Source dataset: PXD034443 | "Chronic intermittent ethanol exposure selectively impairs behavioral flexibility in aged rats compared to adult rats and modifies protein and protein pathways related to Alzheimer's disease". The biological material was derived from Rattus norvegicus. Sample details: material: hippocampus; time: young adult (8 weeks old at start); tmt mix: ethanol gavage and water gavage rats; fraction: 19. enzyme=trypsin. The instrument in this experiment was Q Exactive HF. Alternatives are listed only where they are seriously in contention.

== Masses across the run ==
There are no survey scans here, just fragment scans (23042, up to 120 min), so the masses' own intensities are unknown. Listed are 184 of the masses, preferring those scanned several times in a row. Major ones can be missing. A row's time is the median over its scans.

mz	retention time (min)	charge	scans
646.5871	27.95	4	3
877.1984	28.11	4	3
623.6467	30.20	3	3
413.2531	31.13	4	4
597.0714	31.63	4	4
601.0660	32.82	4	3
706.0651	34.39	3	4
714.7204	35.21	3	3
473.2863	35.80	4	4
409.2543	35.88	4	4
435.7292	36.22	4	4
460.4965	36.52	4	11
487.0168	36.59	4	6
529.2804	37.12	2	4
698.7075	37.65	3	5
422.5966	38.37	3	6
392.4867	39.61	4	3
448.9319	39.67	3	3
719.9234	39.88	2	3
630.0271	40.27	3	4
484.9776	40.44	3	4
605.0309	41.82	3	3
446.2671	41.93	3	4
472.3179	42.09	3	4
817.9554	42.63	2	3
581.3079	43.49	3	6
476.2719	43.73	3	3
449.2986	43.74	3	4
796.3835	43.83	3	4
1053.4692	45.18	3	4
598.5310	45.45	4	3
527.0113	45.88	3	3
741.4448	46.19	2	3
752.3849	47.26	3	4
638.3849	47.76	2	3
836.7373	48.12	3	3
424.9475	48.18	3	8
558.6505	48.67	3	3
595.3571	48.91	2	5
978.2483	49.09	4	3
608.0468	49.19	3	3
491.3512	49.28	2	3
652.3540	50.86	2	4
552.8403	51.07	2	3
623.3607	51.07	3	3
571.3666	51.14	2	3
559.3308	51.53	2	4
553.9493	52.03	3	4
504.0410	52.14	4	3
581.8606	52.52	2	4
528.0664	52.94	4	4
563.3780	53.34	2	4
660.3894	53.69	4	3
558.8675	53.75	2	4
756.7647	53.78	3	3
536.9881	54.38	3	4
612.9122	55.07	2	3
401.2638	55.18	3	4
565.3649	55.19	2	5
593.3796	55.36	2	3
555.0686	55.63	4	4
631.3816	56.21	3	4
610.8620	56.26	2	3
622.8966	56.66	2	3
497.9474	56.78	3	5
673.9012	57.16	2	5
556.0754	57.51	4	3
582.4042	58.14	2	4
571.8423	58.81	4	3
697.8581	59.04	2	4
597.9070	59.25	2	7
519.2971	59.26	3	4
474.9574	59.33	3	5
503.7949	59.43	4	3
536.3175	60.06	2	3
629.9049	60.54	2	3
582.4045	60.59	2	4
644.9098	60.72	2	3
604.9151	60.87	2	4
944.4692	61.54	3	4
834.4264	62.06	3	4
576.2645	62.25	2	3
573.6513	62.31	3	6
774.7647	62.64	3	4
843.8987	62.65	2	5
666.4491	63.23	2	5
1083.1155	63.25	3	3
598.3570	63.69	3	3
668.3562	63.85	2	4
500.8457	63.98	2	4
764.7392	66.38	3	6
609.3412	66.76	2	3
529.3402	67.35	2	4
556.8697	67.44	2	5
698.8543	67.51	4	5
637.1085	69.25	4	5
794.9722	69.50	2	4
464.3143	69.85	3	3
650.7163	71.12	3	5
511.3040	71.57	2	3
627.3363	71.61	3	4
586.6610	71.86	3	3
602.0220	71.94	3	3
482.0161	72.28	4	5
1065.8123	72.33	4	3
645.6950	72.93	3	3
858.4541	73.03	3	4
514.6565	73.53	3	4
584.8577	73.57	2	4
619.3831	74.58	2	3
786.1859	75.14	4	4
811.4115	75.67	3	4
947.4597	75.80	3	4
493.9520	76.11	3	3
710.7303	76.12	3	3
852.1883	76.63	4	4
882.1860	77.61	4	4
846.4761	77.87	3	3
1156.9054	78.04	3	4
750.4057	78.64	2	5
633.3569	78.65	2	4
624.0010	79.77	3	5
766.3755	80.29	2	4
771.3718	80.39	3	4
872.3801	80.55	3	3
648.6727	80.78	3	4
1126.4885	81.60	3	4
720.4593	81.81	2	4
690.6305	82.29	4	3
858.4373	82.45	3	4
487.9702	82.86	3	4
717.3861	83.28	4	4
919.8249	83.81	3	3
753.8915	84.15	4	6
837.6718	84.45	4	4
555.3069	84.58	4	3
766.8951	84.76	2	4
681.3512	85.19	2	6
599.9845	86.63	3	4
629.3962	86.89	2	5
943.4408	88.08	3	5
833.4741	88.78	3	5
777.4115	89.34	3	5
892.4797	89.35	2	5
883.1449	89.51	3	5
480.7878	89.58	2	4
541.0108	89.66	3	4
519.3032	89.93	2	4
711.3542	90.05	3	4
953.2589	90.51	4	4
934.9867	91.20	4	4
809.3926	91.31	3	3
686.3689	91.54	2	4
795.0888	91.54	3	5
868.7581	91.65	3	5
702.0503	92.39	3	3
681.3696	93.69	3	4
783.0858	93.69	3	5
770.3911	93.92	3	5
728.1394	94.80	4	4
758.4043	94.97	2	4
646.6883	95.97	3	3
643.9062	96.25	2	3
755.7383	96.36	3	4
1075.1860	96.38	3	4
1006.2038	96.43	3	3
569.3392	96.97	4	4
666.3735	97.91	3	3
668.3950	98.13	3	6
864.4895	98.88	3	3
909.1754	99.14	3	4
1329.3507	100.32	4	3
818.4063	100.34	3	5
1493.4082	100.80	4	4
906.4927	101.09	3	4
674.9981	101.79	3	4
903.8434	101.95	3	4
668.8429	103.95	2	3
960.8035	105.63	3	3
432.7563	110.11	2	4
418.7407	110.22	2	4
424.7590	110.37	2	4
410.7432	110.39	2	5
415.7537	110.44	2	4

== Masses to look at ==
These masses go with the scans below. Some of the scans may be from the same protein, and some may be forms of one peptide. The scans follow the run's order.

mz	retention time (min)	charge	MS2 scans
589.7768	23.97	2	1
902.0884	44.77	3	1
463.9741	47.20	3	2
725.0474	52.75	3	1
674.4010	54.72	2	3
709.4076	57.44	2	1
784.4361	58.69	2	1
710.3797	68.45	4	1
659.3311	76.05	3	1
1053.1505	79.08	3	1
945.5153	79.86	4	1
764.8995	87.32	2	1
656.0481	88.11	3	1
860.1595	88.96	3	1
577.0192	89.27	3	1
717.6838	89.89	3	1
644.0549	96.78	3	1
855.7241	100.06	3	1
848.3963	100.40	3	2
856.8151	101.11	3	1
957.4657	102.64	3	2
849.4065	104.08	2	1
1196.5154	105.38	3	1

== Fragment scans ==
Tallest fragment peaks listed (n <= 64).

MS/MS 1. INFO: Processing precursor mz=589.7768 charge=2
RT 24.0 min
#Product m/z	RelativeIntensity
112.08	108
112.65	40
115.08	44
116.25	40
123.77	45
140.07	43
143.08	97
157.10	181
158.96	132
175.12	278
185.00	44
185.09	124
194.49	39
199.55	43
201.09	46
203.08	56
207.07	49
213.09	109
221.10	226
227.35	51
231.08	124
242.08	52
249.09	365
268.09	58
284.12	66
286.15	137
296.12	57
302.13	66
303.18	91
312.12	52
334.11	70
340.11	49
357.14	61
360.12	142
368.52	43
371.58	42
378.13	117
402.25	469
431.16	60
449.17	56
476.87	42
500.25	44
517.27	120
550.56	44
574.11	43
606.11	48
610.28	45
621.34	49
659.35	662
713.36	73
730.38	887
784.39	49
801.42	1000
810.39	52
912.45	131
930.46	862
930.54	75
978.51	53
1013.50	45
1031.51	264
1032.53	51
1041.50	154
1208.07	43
Top candidate: M(+15.99)TEAAAADVQR
ID confidence: almost certain, 99%
Alternatives: none found
Peak assignments: 801.42 is y8; 730.38 is y7; 930.46 is y9; 659.35 is y6; 402.25 is y3; 249.09 is b2; 175.12 is y1; 1031.51 is y10; 221.10 is a2; 360.12 is b3-18; 286.15 is y2-17; 912.45 is y9-18; 185.09 is b2-64; 231.08 is b2-18; 517.27 is y4; 378.13 is b3; 143.08 is int AA; 303.18 is y2; 713.36 is y7-17; 284.12 is int TEA-18; 302.13 is int TEA; 431.16 is b4-18; 449.17 is b4; 784.39 is y8-17; 201.09 is int EA; 1013.50 is y10-18; 500.25 is y4-17

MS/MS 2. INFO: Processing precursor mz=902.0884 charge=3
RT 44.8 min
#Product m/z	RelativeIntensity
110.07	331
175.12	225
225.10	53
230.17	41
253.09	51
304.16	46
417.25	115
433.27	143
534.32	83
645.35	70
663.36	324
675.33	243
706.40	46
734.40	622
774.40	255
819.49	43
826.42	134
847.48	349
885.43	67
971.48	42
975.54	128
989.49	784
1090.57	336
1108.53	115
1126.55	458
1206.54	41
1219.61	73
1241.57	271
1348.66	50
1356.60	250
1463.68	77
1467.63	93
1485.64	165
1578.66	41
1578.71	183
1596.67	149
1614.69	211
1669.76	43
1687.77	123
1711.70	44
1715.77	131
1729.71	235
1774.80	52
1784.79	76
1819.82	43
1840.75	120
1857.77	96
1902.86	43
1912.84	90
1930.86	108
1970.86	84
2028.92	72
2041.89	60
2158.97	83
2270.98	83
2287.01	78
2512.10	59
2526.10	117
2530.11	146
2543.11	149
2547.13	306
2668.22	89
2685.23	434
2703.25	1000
Top candidate: (+304.21)-QTEALQDEEDDHSQVEELER
ID confidence: almost certain, 99%
Alternatives: none found
Peak assignments: 989.49 is y8; 734.40 is b4; 1126.55 is y9; 847.48 is b5; 1090.57 is b7; 110.07 is immonium H; 663.36 is b3; 1241.57 is y10; 774.40 is y6; 1356.60 is y11; 675.33 is y5; 1729.71 is y14; 175.12 is y1; 1614.69 is y13; 1578.71 is b11; 1485.64 is y12; 1596.67 is y13-18; 433.27 is b1; 1715.77 is b12; 975.54 is b6; 1687.77 is a12; 1840.75 is y15-17; 417.25 is y3; 1108.53 is y9-18; 1930.86 is b14; 1857.77 is y15; 1467.63 is y12-18; 1912.84 is b14-18; 1970.86 is y16; 534.32 is b2; 2270.98 is b17-17; 2158.97 is b16; 1463.68 is b10; 1784.79 is b13-18; 1219.61 is b8; 645.35 is b3-18; 885.43 is y7-17; 2041.89 is y17; 225.10 is int HS; 253.09 is int DH; 1348.66 is b9; 706.40 is a4; 304.16 is y2; 1711.70 is y14-18; 1902.86 is a14; 819.49 is a5; 971.48 is y8-18

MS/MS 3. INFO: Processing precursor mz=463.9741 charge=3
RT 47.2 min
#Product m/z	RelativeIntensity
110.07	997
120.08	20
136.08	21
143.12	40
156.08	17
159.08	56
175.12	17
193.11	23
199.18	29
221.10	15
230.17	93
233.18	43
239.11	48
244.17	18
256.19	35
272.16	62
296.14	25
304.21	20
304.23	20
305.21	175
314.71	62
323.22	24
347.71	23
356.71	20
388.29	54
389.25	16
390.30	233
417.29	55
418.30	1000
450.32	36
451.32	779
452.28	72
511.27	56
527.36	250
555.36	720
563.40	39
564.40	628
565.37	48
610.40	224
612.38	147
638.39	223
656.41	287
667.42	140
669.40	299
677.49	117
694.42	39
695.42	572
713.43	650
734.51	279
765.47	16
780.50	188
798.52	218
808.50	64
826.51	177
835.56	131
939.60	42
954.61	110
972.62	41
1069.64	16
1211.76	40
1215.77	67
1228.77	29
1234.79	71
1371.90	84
Top candidate: (+304.21)-IHTGLLK(+304.21)
ID confidence: almost certain, 99%
Alternatives: none found
Peak assignments: 418.30 is b1; 110.07 is immonium H; 451.32 is y1; 555.36 is b2; 713.43 is b4; 564.40 is y2; 695.42 is b4-18; 656.41 is b3; 734.51 is y4; 527.36 is a2; 390.30 is a1; 638.39 is b3-18; 798.52 is a5; 826.51 is b5; 305.21 is whole tag; 835.56 is y5; 677.49 is y3; 954.61 is y6-18; 808.50 is b5-18; 272.16 is int TGL; 159.08 is int TG; 239.11 is int HT; 939.60 is b6; 972.62 is y6; 296.14 is int HTG; 221.10 is int HT-18

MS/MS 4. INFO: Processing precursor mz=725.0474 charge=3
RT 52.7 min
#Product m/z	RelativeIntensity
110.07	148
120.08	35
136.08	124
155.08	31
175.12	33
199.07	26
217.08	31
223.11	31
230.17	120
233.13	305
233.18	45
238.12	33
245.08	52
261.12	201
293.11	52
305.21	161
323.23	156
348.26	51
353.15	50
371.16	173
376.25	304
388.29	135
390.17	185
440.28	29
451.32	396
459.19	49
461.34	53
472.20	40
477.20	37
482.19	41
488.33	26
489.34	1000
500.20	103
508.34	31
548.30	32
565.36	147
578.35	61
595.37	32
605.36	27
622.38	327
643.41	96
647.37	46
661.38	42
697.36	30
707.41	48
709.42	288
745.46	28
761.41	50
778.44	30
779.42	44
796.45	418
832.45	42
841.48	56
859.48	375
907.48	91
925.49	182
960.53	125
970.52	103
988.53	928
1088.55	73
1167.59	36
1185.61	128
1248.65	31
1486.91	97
Top candidate: (+304.21)-ALPGTDEPYESSGNK(+304.21)
ID confidence: almost certain, 99%
Alternatives: none found
Peak assignments: 489.34 is b2; 988.53 is b7; 796.45 is y5; 451.32 is y1; 859.48 is b6; 622.38 is y3; 233.13 is int PY-28; 376.25 is b1; 709.42 is y4; 261.12 is int PY; 390.17 is int EPY; 925.49 is y6; 371.16 is int PGTD; 305.21 is whole tag; 565.36 is y2; 1185.61 is y8; 960.53 is a7; 136.08 is immonium Y; 970.52 is b7-18; 500.20 is int PGTDE; 643.41 is b4; 907.48 is y6-18; 1088.55 is y7; 841.48 is b6-18; 461.34 is a2; 245.08 is int DE; 293.11 is int YE; 348.26 is a1; 779.42 is y5-17; 477.20 is int PYES; 1167.59 is y8-18; 155.08 is int PG; 217.08 is int TD; 1248.65 is b9; 778.44 is y5-18; 605.36 is y3-17; 199.07 is int TD-18

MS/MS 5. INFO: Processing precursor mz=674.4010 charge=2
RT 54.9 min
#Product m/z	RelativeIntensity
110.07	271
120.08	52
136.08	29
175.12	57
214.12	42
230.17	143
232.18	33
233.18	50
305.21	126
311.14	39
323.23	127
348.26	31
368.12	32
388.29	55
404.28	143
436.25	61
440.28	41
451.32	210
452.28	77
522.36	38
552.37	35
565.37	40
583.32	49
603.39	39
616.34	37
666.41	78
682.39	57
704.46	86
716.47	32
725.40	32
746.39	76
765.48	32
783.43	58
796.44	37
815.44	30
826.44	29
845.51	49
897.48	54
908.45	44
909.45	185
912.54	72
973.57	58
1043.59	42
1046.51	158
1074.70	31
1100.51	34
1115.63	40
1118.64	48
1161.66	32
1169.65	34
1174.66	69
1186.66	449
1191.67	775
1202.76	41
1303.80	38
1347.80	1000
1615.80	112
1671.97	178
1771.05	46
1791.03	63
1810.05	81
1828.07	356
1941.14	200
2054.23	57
Top candidate: (+304.21)-MFAAATK(+304.21)
ID confidence: highly likely, 90%
Alternatives: none found
Peak assignments: 1347.80 is precursor; 451.32 is y1; 305.21 is whole tag; 912.54 is y6; 436.25 is b1; 897.48 is b6; 120.08 is immonium F; 583.32 is b2; 796.44 is b5; 552.37 is y2; 725.40 is b4; 765.48 is y5

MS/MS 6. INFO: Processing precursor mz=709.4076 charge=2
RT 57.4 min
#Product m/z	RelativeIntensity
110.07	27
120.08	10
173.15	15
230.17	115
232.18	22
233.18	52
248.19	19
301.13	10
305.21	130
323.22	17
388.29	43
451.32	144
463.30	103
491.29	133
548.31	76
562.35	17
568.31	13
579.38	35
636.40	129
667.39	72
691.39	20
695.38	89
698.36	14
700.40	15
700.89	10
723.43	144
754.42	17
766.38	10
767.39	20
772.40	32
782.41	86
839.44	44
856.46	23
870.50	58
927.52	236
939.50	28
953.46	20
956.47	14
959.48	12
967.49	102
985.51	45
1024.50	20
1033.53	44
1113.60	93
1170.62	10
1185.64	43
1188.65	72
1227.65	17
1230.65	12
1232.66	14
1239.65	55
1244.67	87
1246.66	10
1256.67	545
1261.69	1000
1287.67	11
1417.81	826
Top candidate: (+304.21)-WGFSGQK(+304.21)
ID confidence: almost certain, 99%
Alternatives: none found
Peak assignments: 1417.81 is precursor; 927.52 is y6; 723.43 is y4; 451.32 is y1; 491.29 is b1; 305.21 is whole tag; 636.40 is y3; 463.30 is a1; 967.49 is b6; 695.38 is b3; 782.41 is b4; 548.31 is b2; 667.39 is a3; 870.50 is y5; 839.44 is b5; 579.38 is y2; 939.50 is a6; 562.35 is y2-17; 754.42 is a4; 700.40 is precursor-18^2; 120.08 is immonium F; 700.89 is precursor-17^2

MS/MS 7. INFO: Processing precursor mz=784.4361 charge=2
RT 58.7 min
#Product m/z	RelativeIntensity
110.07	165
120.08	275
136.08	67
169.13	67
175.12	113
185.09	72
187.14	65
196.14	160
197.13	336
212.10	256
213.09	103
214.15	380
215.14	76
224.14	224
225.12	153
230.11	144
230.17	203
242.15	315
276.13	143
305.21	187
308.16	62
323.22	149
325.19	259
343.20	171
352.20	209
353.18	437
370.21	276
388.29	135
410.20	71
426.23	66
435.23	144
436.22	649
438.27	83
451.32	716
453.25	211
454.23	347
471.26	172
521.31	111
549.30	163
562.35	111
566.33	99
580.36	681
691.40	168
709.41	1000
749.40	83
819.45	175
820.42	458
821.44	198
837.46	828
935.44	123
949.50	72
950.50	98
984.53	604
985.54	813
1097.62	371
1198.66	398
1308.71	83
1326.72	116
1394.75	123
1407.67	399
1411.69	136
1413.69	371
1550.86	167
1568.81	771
Top candidate: QLQTLFQEEK(+304.21)
ID confidence: almost certain, 99%
Alternatives: none found
Peak assignments: 709.41 is y3; 837.46 is y4; 451.32 is y1; 580.36 is y2; 984.53 is y5; 353.18 is b3-17; 1198.66 is y7; 214.15 is a2; 1097.62 is y6; 454.23 is b4-17; 197.13 is int TL-18; 242.15 is b2; 370.21 is b3; 120.08 is immonium F; 325.19 is int LQT-18; 212.10 is int QT-18; 224.14 is b2-18; 453.25 is b4-18; 352.20 is b3-18; 305.21 is whole tag; 819.45 is y4-18; 471.26 is b4; 343.20 is int LQT; 691.40 is y3-18; 225.12 is b2-17; 230.11 is int QT; 276.13 is int FQ; 1326.72 is y8; 562.35 is y2-18; 566.33 is b5-18; 1308.71 is y8-18; 215.14 is int TL; 187.14 is int TL-28

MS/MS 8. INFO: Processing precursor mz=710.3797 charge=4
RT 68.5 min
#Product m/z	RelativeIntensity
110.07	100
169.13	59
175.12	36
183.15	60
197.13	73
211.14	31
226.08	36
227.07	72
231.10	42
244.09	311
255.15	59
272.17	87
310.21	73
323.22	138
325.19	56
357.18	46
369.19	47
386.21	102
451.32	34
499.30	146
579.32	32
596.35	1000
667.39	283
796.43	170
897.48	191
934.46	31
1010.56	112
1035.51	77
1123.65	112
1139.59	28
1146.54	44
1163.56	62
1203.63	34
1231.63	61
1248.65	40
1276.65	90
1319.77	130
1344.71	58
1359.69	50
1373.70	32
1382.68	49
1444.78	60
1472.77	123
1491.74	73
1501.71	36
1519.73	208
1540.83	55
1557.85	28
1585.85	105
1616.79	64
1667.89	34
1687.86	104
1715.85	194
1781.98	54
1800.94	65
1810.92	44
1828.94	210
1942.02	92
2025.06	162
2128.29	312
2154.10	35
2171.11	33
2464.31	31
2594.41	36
Top candidate: (+304.21)-DQLQTFSEEHPVLLTEAPLNPR
ID confidence: almost certain, 99%
Alternatives: none found
Peak assignments: 596.35 is y5; 667.39 is y6; 1828.94 is b13; 1519.73 is b10; 1715.85 is b12; 897.48 is y8; 796.43 is y7; 2025.06 is b15-18; 499.30 is y4; 1319.77 is y12; 1010.56 is y9; 1123.65 is y10; 1687.86 is a12; 386.21 is y3; 110.07 is immonium H; 1942.02 is b14; 272.17 is y2; 1491.74 is a10; 310.21 is int PVL; 197.13 is int PV; 1800.94 is a13; 1616.79 is b11; 183.15 is int PL-28; 169.13 is int PV-28; 255.15 is y2-17; 325.19 is int PLN; 1382.68 is b9; 369.19 is y3-17; 1810.92 is b13-18; 231.10 is int TE; 1501.71 is b10-18; 175.12 is y1; 2154.10 is b16-18; 579.32 is y5-17; 211.14 is int PL

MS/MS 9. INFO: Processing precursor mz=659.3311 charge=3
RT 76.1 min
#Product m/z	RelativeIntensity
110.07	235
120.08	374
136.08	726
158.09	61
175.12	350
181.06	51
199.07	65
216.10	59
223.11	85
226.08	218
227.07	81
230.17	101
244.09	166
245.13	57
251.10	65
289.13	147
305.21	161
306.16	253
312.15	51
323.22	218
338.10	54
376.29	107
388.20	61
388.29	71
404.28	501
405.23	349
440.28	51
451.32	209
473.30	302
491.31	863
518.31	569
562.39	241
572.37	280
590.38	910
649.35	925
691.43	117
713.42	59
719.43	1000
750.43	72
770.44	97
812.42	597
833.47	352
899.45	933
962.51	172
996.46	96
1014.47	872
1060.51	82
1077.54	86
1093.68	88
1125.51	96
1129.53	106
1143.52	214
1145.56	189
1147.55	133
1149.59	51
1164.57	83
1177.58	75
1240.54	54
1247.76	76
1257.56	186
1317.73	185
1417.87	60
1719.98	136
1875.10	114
Top candidate: (+304.21)-VSVENEDSYMLVMR
ID confidence: almost certain, 99%
Alternatives: none found
Peak assignments: 719.43 is b4; 899.45 is y7; 649.35 is y5; 590.38 is b3; 1014.47 is y8; 491.31 is b2; 136.08 is immonium Y; 812.42 is y6; 518.31 is y4; 404.28 is b1; 833.47 is b5; 175.12 is y1; 405.23 is y3; 473.30 is b2-18; 572.37 is b3-18; 306.16 is y2; 562.39 is a3; 226.08 is int EN-18; 1143.52 is y9; 1257.56 is y10; 962.51 is b6; 244.09 is int EN; 305.21 is whole tag; 289.13 is y2-17; 1147.55 is b8-17; 691.43 is a4; 376.29 is a1; 1125.51 is y9-18; 996.46 is y8-18; 1077.54 is b7; 1164.57 is b8; 1060.51 is b7-17; 388.20 is y3-17; 158.09 is y1-17; 216.10 is int EN-28; 245.13 is int ML; 1240.54 is y10-17

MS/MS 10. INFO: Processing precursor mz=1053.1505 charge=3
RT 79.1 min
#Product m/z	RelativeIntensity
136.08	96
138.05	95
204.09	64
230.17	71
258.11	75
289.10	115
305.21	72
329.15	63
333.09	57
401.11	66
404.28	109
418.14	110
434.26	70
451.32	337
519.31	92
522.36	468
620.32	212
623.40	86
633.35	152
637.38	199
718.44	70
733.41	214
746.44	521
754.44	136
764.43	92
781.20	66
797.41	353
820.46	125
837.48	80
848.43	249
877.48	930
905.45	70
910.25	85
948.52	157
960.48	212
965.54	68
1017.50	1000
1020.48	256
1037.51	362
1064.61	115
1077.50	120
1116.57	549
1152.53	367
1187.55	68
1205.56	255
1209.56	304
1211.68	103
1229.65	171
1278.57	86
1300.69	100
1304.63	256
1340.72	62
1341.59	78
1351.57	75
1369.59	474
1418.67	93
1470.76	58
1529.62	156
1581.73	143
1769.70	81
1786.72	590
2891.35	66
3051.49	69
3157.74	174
Top candidate: (+304.21)-VDNLMC(+57.02)DGC(+57.02)C(+57.02)QEAAIVGYC(+57.02)DAK(+304.21)
ID confidence: almost certain, 99%
Alternatives: none found
Peak assignments: 1017.50 is y6; 877.48 is b5; 1786.72 is b12; 1116.57 is y7; 746.44 is b4; 1369.59 is b9; 522.36 is y2; 1152.53 is b7; 1037.51 is b6; 797.41 is y4; 451.32 is y1; 1209.56 is b8; 1020.48 is b6-17; 960.48 is y5; 637.38 is y3; 1229.65 is y8; 1529.62 is b10; 633.35 is b3; 289.10 is int C(+57.02)Q; 418.14 is int C(+57.02)QE; 404.28 is b1; 1300.69 is y9; 136.08 is immonium Y; 519.31 is b2; 1769.70 is b12-17; 1341.59 is a9; 258.11 is int QE; 1351.57 is b9-18; 305.21 is whole tag; 718.44 is a4; 329.15 is int QEA; 333.09 is int C(+57.02)DG

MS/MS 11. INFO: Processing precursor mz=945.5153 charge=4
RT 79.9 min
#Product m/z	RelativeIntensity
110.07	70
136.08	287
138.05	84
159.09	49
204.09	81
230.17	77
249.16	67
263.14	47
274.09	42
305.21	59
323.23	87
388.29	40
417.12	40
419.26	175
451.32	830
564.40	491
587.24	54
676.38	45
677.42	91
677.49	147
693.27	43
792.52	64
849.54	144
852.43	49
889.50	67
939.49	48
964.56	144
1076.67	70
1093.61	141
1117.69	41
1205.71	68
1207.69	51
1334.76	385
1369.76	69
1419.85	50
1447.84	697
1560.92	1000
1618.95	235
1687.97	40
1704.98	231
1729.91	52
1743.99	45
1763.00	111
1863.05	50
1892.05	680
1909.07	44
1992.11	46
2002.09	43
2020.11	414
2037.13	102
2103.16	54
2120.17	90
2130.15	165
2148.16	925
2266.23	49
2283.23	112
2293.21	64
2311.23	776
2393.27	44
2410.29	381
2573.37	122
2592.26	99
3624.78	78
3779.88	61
Top candidate: (+304.21)-NPQK(+304.21)EEIIGSGEQQYVYIEDGDLIK(+304.21) picked at isotope +1
ID confidence: almost certain, 98%
Alternatives: none found
Peak assignments: 1560.92 is b8; 451.32 is y1; 1447.84 is b7; 564.40 is y2; 1334.76 is b6; 136.08 is immonium Y; 1704.98 is b10; 419.26 is b1; 2130.15 is b14-17; 677.49 is y3; 849.54 is y5; 964.56 is y6; 1093.61 is y7; 1076.67 is b4; 1369.76 is y9; 1205.71 is b5; 792.52 is y4; 2293.21 is b15-17; 305.21 is whole tag; 1419.85 is a7; 263.14 is int YV; 1743.99 is b11-18; 676.38 is y9-18^2; 2002.09 is b13-17; 417.12 is int EDGD

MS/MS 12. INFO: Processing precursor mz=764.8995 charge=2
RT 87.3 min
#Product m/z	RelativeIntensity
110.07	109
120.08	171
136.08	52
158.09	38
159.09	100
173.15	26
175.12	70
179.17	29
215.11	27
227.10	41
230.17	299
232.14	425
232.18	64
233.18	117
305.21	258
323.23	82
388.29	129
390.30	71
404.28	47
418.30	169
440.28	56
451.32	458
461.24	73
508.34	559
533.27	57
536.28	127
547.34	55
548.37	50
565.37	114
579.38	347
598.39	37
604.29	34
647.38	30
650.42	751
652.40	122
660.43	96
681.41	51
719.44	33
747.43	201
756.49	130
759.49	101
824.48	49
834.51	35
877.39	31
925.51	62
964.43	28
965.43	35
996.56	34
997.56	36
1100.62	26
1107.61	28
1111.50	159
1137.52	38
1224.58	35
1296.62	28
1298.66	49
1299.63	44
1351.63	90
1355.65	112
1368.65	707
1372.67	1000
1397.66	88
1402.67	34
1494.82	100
Top candidate: (+304.21)-LFSLC(+57.02)AWDGR
ID confidence: almost certain, 99%
Alternatives: none found
Peak assignments: 232.14 is y2; 305.21 is whole tag; 120.08 is immonium F; 418.30 is b1; 1111.50 is y9; 652.40 is b3; 565.37 is b2; 159.09 is immonium W; 390.30 is a1; 175.12 is y1; 925.51 is b5; 158.09 is y1-17; 997.56 is b6 M+1; 996.56 is b6; 604.29 is y5; 877.39 is y7; 964.43 is y8; 215.11 is y2-17

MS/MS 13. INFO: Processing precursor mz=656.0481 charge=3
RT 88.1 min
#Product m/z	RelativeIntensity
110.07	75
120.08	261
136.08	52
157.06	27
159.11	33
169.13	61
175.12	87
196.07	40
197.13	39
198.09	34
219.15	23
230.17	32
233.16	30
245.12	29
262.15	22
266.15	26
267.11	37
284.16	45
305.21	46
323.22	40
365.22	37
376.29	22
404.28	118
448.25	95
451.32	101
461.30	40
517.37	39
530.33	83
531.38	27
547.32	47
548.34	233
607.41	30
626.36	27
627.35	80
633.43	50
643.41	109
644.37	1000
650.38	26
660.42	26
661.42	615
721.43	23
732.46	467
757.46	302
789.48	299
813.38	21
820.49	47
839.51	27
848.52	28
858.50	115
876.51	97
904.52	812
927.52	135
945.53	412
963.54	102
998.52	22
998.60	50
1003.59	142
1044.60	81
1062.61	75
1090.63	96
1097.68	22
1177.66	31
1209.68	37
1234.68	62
Top candidate: (+304.21)-VGSLAGSSVFLPVSVSR
ID confidence: almost certain, 99%
Alternatives: none found
Peak assignments: 644.37 is y6; 904.52 is y8; 661.42 is b4; 732.46 is b5; 945.53 is b8-18; 757.46 is y7; 789.48 is b6; 120.08 is immonium F; 548.34 is b3; 1003.59 is y9; 404.28 is b1; 858.50 is b7-18; 643.41 is b4-18; 963.54 is b8; 876.51 is b7; 1090.63 is y10; 448.25 is y4; 175.12 is y1; 530.33 is b3-18; 1044.60 is b9-18; 627.35 is y6-17; 1062.61 is b9; 1234.68 is y12; 169.13 is int PV-28; 633.43 is a4; 547.32 is y5; 305.21 is whole tag; 284.16 is int PVS; 461.30 is b2; 197.13 is int PV; 1209.68 is b10; 1177.66 is y11; 245.12 is y2-17; 848.52 is a7; 626.36 is y6-18; 266.15 is int PVS-18; 376.29 is a1; 262.15 is y2

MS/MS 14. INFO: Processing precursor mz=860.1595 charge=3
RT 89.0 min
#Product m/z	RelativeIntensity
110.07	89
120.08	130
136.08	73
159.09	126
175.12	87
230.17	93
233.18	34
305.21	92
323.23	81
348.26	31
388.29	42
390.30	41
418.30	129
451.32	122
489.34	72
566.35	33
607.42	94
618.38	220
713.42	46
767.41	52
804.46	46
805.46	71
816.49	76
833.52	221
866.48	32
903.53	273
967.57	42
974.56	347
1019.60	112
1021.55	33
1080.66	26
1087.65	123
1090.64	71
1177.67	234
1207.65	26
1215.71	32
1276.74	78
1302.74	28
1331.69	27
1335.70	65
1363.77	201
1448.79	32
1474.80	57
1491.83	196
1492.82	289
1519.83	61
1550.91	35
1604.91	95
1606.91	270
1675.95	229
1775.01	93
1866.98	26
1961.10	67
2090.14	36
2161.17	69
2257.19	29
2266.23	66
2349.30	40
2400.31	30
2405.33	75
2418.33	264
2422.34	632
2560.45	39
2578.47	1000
Top candidate: (+304.21)-LAEWVAIQSVSAWPEK(+304.21)R
ID confidence: almost certain, 99%
Alternatives: none found
Peak assignments: 2578.47 is precursor; 974.56 is b6; 1492.82 is y10 M+1; 903.53 is b5; 1177.67 is y7; 1675.95 is y12; 833.52 is y4; 618.38 is b3; 1363.77 is y9; 1491.83 is y10; 418.30 is b1; 159.09 is immonium W; 1087.65 is b7; 1019.60 is y5; 1604.91 is y11; 607.42 is y2; 1775.01 is y13; 305.21 is whole tag; 175.12 is y1; 1276.74 is y8; 816.49 is y4-17; 489.34 is b2; 1090.64 is y6; 2161.17 is y16; 1961.10 is y14; 1474.80 is y10-17; 804.46 is b4; 390.30 is a1; 2090.14 is y15; 1215.71 is b8; 1302.74 is b9

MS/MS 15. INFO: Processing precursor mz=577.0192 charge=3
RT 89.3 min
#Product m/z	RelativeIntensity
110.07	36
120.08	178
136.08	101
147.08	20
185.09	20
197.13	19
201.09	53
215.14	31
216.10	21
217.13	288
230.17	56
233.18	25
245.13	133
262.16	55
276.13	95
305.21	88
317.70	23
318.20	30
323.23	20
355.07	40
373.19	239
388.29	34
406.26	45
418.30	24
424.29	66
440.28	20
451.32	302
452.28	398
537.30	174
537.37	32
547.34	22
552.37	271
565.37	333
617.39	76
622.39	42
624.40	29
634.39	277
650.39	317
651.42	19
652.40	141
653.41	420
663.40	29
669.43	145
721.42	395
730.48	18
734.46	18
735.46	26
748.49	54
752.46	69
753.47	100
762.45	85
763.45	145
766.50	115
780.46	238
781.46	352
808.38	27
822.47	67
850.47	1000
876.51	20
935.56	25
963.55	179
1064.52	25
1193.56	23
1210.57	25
Top candidate: (+304.21)-TMLAEILTTK(+304.21)
ID confidence: almost certain, 99%
Alternatives: none found
Peak assignments: 850.47 is b5; 653.41 is y3; 721.42 is b4; 650.39 is b3; 451.32 is y1; 552.37 is y2; 963.55 is b6; 537.30 is b2; 766.50 is y4; 305.21 is whole tag; 822.47 is a5; 748.49 is y4-18; 201.09 is int AE; 406.26 is b1; 622.39 is a3; 215.14 is int LT; 935.56 is a6; 197.13 is int LT-18

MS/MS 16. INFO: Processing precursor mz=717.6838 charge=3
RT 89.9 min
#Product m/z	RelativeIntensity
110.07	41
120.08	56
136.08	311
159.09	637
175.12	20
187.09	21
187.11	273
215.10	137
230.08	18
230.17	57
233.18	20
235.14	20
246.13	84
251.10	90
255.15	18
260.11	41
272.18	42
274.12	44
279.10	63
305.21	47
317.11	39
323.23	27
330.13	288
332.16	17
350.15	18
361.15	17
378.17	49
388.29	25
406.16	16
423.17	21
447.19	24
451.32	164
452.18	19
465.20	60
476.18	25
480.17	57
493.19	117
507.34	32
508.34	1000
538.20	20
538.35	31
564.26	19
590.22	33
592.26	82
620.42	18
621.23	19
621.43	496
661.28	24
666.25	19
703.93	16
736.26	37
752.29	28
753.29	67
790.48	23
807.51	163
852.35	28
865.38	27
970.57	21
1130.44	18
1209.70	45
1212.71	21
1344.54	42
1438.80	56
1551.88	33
Top candidate: DVDYVC(+57.02)ISDNYWLGK(+304.21)
ID confidence: almost certain, 99%
Alternatives: none found
Peak assignments: 508.34 is y2; 159.09 is immonium W; 621.43 is y3; 136.08 is immonium Y; 330.13 is b3; 187.11 is a2; 451.32 is y1; 807.51 is y4; 215.10 is b2; 493.19 is b4; 251.10 is int DY-28; 246.13 is int C(+57.02)I-28; 592.26 is b5; 279.10 is int DY; 465.20 is a4; 480.17 is int SDNY; 378.17 is int VDY; 305.21 is whole tag; 274.12 is int C(+57.02)I; 1344.54 is b11; 260.11 is int VC(+57.02); 317.11 is int SDN; 752.29 is b6; 865.38 is b7; 476.18 is int C(+57.02)ISD; 790.48 is y4-17; 970.57 is y5; 423.17 is int YVC(+57.02); 538.20 is int DYVC(+57.02); 564.26 is a5; 230.08 is int DN; 350.15 is int YW; 361.15 is int C(+57.02)IS

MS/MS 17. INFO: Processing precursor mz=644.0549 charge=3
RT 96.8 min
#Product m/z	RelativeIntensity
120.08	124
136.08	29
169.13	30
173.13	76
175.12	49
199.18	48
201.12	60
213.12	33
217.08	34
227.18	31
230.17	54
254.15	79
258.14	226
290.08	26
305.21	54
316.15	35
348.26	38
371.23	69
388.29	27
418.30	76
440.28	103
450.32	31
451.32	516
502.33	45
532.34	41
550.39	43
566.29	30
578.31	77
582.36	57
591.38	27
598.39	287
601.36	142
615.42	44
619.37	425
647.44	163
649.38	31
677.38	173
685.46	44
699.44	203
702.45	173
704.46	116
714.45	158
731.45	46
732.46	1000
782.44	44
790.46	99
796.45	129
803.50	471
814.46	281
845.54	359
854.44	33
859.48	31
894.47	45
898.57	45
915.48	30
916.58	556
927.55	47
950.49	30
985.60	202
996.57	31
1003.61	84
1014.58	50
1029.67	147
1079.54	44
Top candidate: (+304.21)-IGGSILASLDTFK(+304.21)
ID confidence: almost certain, 99%
Alternatives: none found
Peak assignments: 732.46 is b5; 916.58 is b7; 451.32 is y1; 619.37 is b4; 845.54 is b6; 598.39 is y2; 814.46 is y4; 258.14 is int GSI; 699.44 is y3; 985.60 is b8-18; 714.45 is b5-18; 601.36 is b4-18; 796.45 is y4-18; 120.08 is immonium F; 704.46 is a5; 1003.61 is b8; 173.13 is int SI-28; 418.30 is b1; 371.23 is int GSIL; 201.12 is int SI; 305.21 is whole tag; 1014.58 is y6; 199.18 is int IL-28; 927.55 is y5; 898.57 is b7-18; 532.34 is b3; 316.15 is int SLD; 217.08 is int DT; 996.57 is y6-18; 227.18 is int IL; 591.38 is a4

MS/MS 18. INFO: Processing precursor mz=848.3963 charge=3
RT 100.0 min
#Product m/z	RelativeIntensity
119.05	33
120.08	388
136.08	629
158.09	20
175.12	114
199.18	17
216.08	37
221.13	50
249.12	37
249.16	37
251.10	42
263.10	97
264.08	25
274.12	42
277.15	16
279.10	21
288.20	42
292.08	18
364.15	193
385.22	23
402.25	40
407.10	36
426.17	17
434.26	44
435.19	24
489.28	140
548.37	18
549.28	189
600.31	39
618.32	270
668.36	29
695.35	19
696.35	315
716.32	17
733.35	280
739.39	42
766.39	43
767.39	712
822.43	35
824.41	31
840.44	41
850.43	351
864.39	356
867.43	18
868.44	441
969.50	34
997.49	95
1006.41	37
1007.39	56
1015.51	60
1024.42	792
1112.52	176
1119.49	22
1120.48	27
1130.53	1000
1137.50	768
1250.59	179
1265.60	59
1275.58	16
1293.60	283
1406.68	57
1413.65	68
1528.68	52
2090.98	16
Top candidate: (+304.21)-EDFATFDYILC(+57.02)MDESNLR
ID confidence: almost certain, 99%
Alternatives: none found
Peak assignments: 1130.53 is b7; 1024.42 is y8; 1137.50 is y9; 767.39 is b4; 136.08 is immonium Y; 868.44 is b5; 120.08 is immonium F; 864.39 is y7; 850.43 is b5-18; 696.35 is b3; 1293.60 is b8; 733.35 is y6; 618.32 is y5; 364.15 is int TFD; 549.28 is b2; 1250.59 is y10; 1112.52 is b7-18; 489.28 is y4; 175.12 is y1; 263.10 is int DF; 997.49 is b6-18; 1413.65 is y11; 1015.51 is b6; 1265.60 is a8; 1406.68 is b9; 1007.39 is y8-17; 1528.68 is y12; 221.13 is int TF-28; 434.26 is b1; 274.12 is int LC(+57.02); 739.39 is a4; 288.20 is y2; 251.10 is int DY-28; 840.44 is a5; 402.25 is y3; 600.31 is y5-18; 249.12 is int TF; 249.16 is int YI-28; 1006.41 is y8-18; 407.10 is int C(+57.02)MD; 668.36 is a3; 1120.48 is y9-17; 264.08 is int C(+57.02)M-28; 435.19 is int DFAT; 385.22 is y3-17; 1119.49 is y9-18; 279.10 is int DY; 158.09 is y1-17; 292.08 is int C(+57.02)M; 716.32 is y6-17; 426.17 is int FDY; 1275.58 is b8-18; 277.15 is int YI

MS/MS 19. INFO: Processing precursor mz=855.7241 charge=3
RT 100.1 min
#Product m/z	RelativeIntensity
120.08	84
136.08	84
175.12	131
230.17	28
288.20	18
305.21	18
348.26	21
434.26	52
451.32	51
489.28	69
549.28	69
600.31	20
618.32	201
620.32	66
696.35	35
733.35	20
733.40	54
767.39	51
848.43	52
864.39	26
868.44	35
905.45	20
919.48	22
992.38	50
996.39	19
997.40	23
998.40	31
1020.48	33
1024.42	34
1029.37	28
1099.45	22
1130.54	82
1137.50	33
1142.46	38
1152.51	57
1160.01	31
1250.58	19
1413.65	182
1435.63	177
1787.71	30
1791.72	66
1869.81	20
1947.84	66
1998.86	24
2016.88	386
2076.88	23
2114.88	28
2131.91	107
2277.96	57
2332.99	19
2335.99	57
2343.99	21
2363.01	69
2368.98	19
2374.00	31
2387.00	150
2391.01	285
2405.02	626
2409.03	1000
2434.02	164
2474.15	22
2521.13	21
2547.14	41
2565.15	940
Relative to scan 18, this peptide measures about 21.98 Da heavier. Shared peaks include that scan's y4, y5, y6, y7, y8, y9, y10 and y11. Shifted by that mass: scan 18's b7 to 1152.51.
Top candidate: (+304.21)-EDFATFDYILC(+57.02)MDESNLR and a sodium ion in place of a proton (+21.982 Da), position not fixed by the fragments
ID confidence: highly likely, 90%
Alternatives: none found
Peak assignments: 2565.15 is precursor; 2016.88 is y16; 618.32 is y5; 1413.65 is y11; 175.12 is y1; 2131.91 is y17; 120.08 is immonium F; 136.08 is immonium Y; 489.28 is y4; 549.28 is b2; 1947.84 is b13; 1152.51 is b7; 2277.96 is b16; 434.26 is b1; 767.39 is b4; 868.44 is b5; 696.35 is b3; 1024.42 is y8; 1137.50 is y9; 2374.00 is b17-17; 2114.88 is y17-17; 864.39 is y7; 1998.86 is y16-18; 2076.88 is b14; 600.31 is y5-18; 1869.81 is y15; 733.35 is y6; 1250.58 is y10; 288.20 is y2; 305.21 is whole tag

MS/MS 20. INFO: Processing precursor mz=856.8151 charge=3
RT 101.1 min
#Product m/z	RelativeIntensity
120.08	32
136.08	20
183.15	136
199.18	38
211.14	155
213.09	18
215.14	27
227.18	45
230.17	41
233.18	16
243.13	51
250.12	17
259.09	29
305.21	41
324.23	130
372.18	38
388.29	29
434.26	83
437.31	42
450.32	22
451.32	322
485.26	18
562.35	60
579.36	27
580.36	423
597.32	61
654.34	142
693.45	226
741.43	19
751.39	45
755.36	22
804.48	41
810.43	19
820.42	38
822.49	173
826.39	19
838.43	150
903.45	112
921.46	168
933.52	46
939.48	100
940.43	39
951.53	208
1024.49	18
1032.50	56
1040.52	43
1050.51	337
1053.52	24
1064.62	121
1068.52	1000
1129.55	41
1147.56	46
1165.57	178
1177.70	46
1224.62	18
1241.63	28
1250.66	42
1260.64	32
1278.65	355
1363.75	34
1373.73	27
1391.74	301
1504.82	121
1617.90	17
Top candidate: (+304.21)-EYGPSTEPLLLLEEIEK(+304.21)
ID confidence: almost certain, 99%
Alternatives: none found
Peak assignments: 1068.52 is b7; 580.36 is y2; 1278.65 is b9; 1050.51 is b7-18; 451.32 is y1; 1391.74 is b10; 693.45 is y3; 951.53 is y5; 1165.57 is b8; 822.49 is y4; 921.46 is b6-18; 211.14 is int PL; 838.43 is b5; 654.34 is b3; 183.15 is int PL-28; 324.23 is int PLL; 1504.82 is b11; 1064.62 is y6; 939.48 is b6; 434.26 is b1; 597.32 is b2; 562.35 is y2-18; 243.13 is int LE; 1177.70 is y7; 933.52 is y5-18; 1147.56 is b8-18; 751.39 is b4; 227.18 is int LL; 1040.52 is a7; 1250.66 is a9; 437.31 is int PLLL; 305.21 is whole tag; 804.48 is y4-18; 820.42 is b5-18; 199.18 is int LL-28; 372.18 is int LEE; 1363.75 is a10; 1260.64 is b9-18; 259.09 is int EE; 1373.73 is b10-18; 215.14 is int LE-28; 136.08 is immonium Y; 810.43 is a5; 485.26 is int LLEE; 1617.90 is b12

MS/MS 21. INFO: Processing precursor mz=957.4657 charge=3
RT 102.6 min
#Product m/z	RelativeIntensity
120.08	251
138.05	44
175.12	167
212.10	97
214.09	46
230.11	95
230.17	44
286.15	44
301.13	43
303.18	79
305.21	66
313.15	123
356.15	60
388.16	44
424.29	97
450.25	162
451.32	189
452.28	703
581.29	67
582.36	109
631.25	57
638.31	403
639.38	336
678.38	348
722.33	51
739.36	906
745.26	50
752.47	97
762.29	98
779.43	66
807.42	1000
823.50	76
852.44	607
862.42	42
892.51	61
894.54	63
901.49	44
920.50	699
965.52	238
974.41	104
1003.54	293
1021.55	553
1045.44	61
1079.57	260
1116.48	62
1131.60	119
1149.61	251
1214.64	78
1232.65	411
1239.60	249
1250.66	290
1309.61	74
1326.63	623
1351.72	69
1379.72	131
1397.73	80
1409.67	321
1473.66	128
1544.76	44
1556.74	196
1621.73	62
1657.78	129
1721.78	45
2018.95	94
Top candidate: (+304.21)-FPEELTQTFM(+15.99)SC(+57.02)NLITGMFQR
ID confidence: almost certain, 99%
Alternatives: none found
Peak assignments: 807.42 is b4; 739.36 is y6; 452.28 is b1; 920.50 is b5; 1326.63 is y11; 852.44 is y7; 1021.55 is b6; 1232.65 is b8-18; 638.31 is y5; 678.38 is b3; 1409.67 is y12-64; 1003.54 is b6-18; 1250.66 is b8; 1079.57 is y9; 120.08 is immonium F; 1149.61 is b7; 1239.60 is y10; 965.52 is y8; 1556.74 is y13-64; 175.12 is y1; 450.25 is y3; 1379.72 is b9-18; 1657.78 is y14-64; 1473.66 is y12; 1131.60 is b7-18; 212.10 is int TQ-18; 424.29 is a1; 230.11 is int TQ; 2018.95 is b14; 1397.73 is b9; 303.18 is y2; 1309.61 is y11-17; 581.29 is y4; 779.43 is a4; 305.21 is whole tag; 892.51 is a5; 356.15 is int PEE; 722.33 is y6-17; 1721.78 is y14; 388.16 is int C(+57.02)NL; 1544.76 is b10; 286.15 is y2-17

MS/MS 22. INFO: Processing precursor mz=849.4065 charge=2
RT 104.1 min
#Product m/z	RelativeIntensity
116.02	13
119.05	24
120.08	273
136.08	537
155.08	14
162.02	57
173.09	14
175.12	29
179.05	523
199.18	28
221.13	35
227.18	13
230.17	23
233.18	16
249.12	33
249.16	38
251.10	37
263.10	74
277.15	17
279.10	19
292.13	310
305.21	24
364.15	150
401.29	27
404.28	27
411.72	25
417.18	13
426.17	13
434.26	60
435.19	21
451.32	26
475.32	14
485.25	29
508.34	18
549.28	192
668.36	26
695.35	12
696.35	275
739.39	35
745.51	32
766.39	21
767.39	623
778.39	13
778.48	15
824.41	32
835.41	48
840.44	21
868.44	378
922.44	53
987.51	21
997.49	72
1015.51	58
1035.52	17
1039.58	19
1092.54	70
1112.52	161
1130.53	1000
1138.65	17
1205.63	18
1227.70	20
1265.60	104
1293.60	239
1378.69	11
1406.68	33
Against scan 18, this peptide measures about 845.37 Da lighter. Recurring here: that scan's b2, b3, b4, b5, b6, b7, b8 and b9. Shifted by that mass: scan 18's y8 to 179.05 (y1 here), y9 to 292.13 (y2 here).
Top candidate: (+304.21)-EDFATFDYILC(+57.02)
ID confidence: almost certain, 99%
Alternatives: none found
Peak assignments: 1130.53 is b7; 767.39 is b4; 136.08 is immonium Y; 179.05 is y1; 868.44 is b5; 292.13 is y2; 696.35 is b3; 120.08 is immonium F; 1293.60 is b8; 549.28 is b2; 1112.52 is b7-18; 364.15 is int TFD; 1265.60 is a8; 263.10 is int DF; 997.49 is b6-18; 434.26 is b1; 1015.51 is b6; 249.16 is int YI-28; 251.10 is int DY-28; 221.13 is int TF-28; 739.39 is a4; 1406.68 is b9; 249.12 is int TF; 199.18 is int IL-28; 668.36 is a3; 305.21 is whole tag; 987.51 is a6; 840.44 is a5; 435.19 is int DFAT; 279.10 is int DY; 277.15 is int YI; 155.08 is int AT-18; 173.09 is int AT; 426.17 is int FDY; 227.18 is int IL; 1378.69 is a9

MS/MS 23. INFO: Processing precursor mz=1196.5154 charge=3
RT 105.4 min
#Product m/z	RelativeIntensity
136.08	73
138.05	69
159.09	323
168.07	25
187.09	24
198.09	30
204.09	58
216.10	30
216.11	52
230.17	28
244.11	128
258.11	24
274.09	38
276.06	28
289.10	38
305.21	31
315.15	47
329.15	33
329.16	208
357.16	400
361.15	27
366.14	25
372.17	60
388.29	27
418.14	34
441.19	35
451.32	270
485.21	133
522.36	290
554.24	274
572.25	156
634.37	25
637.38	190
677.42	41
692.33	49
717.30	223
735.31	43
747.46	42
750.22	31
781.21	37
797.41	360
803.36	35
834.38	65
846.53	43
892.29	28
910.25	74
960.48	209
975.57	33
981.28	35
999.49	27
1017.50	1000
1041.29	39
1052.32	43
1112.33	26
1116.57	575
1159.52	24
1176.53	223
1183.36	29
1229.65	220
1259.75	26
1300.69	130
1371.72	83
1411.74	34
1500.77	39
Compared with scan 10, the neutral mass is about 430.09 Da heavier. The peaks in common include scan 10's y2, y3, y4, y5, y6, y7, y8 and y9. Shifted by that mass: that scan's b1 to 834.38 (b7 here), b4 to 1176.53 (b10 here).
Top candidate: (+42.01)-AGWQSYVDNLMC(+57.02)DGC(+57.02)C(+57.02)QEAAIVGYC(+57.02)DAK(+304.21)
ID confidence: almost certain, 99%
Alternatives: none found
Peak assignments: 1017.50 is y6; 1116.57 is y7; 357.16 is b3; 797.41 is y4; 159.09 is immonium W; 522.36 is y2; 554.24 is b5-18; 451.32 is y1; 717.30 is b6-18; 1176.53 is b10; 1229.65 is y8; 960.48 is y5; 329.16 is a3; 637.38 is y3; 572.25 is b5; 485.21 is b4; 1300.69 is y9; 244.11 is int GW; 1371.72 is y10; 136.08 is immonium Y; 834.38 is b7; 372.17 is int GWQ; 216.11 is int GW-28; 315.15 is int WQ; 735.31 is b6; 1500.77 is y11; 289.10 is int C(+57.02)Q; 418.14 is int C(+57.02)QE; 329.15 is int VDN; 305.21 is whole tag; 216.10 is int QS; 198.09 is int QS-18; 276.06 is int C(+57.02)D; 999.49 is y6-18; 258.11 is int QE

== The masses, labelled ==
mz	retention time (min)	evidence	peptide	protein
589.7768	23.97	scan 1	M(+15.99)TEAAAADVQR	Cndp2
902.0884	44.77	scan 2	(+304.21)-QTEALQDEEDDHSQVEELER	Pdxdc1
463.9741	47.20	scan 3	(+304.21)-IHTGLLK(+304.21)	Pdxdc1
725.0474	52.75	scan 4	(+304.21)-ALPGTDEPYESSGNK(+304.21)	Ift88
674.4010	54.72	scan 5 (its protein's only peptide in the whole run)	(+304.21)-MFAAATK(+304.21)	Pjvk (rests on one peptide)
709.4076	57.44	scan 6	(+304.21)-WGFSGQK(+304.21)	Uggt1
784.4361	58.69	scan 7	QLQTLFQEEK(+304.21)	Uggt1
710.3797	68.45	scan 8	(+304.21)-DQLQTFSEEHPVLLTEAPLNPR	Actr1a
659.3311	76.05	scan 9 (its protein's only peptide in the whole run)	(+304.21)-VSVENEDSYMLVMR	Pip4k2c (rests on one peptide)
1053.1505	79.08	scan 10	(+304.21)-VDNLMC(+57.02)DGC(+57.02)C(+57.02)QEAAIVGYC(+57.02)DAK(+304.21)	Pfn2
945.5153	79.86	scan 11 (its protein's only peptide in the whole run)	(+304.21)-NPQK(+304.21)EEIIGSGEQQYVYIEDGDLIK(+304.21) picked at isotope +1	Lactb2 (rests on one peptide)
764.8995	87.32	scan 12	(+304.21)-LFSLC(+57.02)AWDGR	Cnnm1
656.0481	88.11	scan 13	(+304.21)-VGSLAGSSVFLPVSVSR	Cnnm1
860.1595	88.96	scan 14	(+304.21)-LAEWVAIQSVSAWPEK(+304.21)R	Cndp2
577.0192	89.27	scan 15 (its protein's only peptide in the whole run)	(+304.21)-TMLAEILTTK(+304.21)	Snx25 (rests on one peptide)
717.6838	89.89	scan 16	DVDYVC(+57.02)ISDNYWLGK(+304.21)	Cndp2
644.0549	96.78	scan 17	(+304.21)-IGGSILASLDTFK(+304.21)	Actr1a
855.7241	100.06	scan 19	(+304.21)-EDFATFDYILC(+57.02)MDESNLR, carrying a sodium ion in place of a proton (+21.982 Da) at an undetermined site	Acp1
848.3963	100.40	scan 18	(+304.21)-EDFATFDYILC(+57.02)MDESNLR	Acp1
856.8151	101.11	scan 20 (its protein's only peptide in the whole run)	(+304.21)-EYGPSTEPLLLLEEIEK(+304.21)	N4bp1 (rests on one peptide)
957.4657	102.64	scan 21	(+304.21)-FPEELTQTFM(+15.99)SC(+57.02)NLITGMFQR	Eef1g
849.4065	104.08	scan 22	(+304.21)-EDFATFDYILC(+57.02)	Acp1
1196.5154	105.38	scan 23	(+42.01)-AGWQSYVDNLMC(+57.02)DGC(+57.02)C(+57.02)QEAAIVGYC(+57.02)DAK(+304.21)	Pfn2

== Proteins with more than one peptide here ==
- Scans 1, 14 and 16: 3 peptides of Cytosolic non-specific dipeptidase (Cndp2, Q6Q0N1). These scans cover residues 22-38, 44-54 and 187-201 of its 475 residues.
- Scans 2 and 3: 2 peptides of Pyridoxal-dependent decarboxylase domain-containing protein 1 (Pdxdc1, A0A1W2Q6L1). These scans cover residues 581-587 and 799-818 of its 820 residues.
- Scans 6 and 7: 2 peptides of UDP-glucose:glycoprotein glucosyltransferase 1 (Uggt1, Q9JLA3). These scans cover residues 1238-1244 and 1522-1531 of its 1551 residues.
- Scans 8 and 17: 2 peptides of Alpha-centractin (Actr1a, P85515). These scans cover residues 97-118 and 342-354 of its 376 residues.
- Scans 10 and 23: 2 peptides of Profilin-2 (Pfn2, Q9EPC6). These scans cover residues 2-29 of its 140 residues.
- Scans 12 and 13: 2 peptides of Metal transporter (Cnnm1, A0A8I6G7K3). These scans cover residues 183-192 and 716-732 of its 970 residues.
- Scans 18, 19 and 22: 2 peptides of Low molecular weight phosphotyrosine protein phosphatase (Acp1, P41498). These scans cover residues 81-98 of its 158 residues.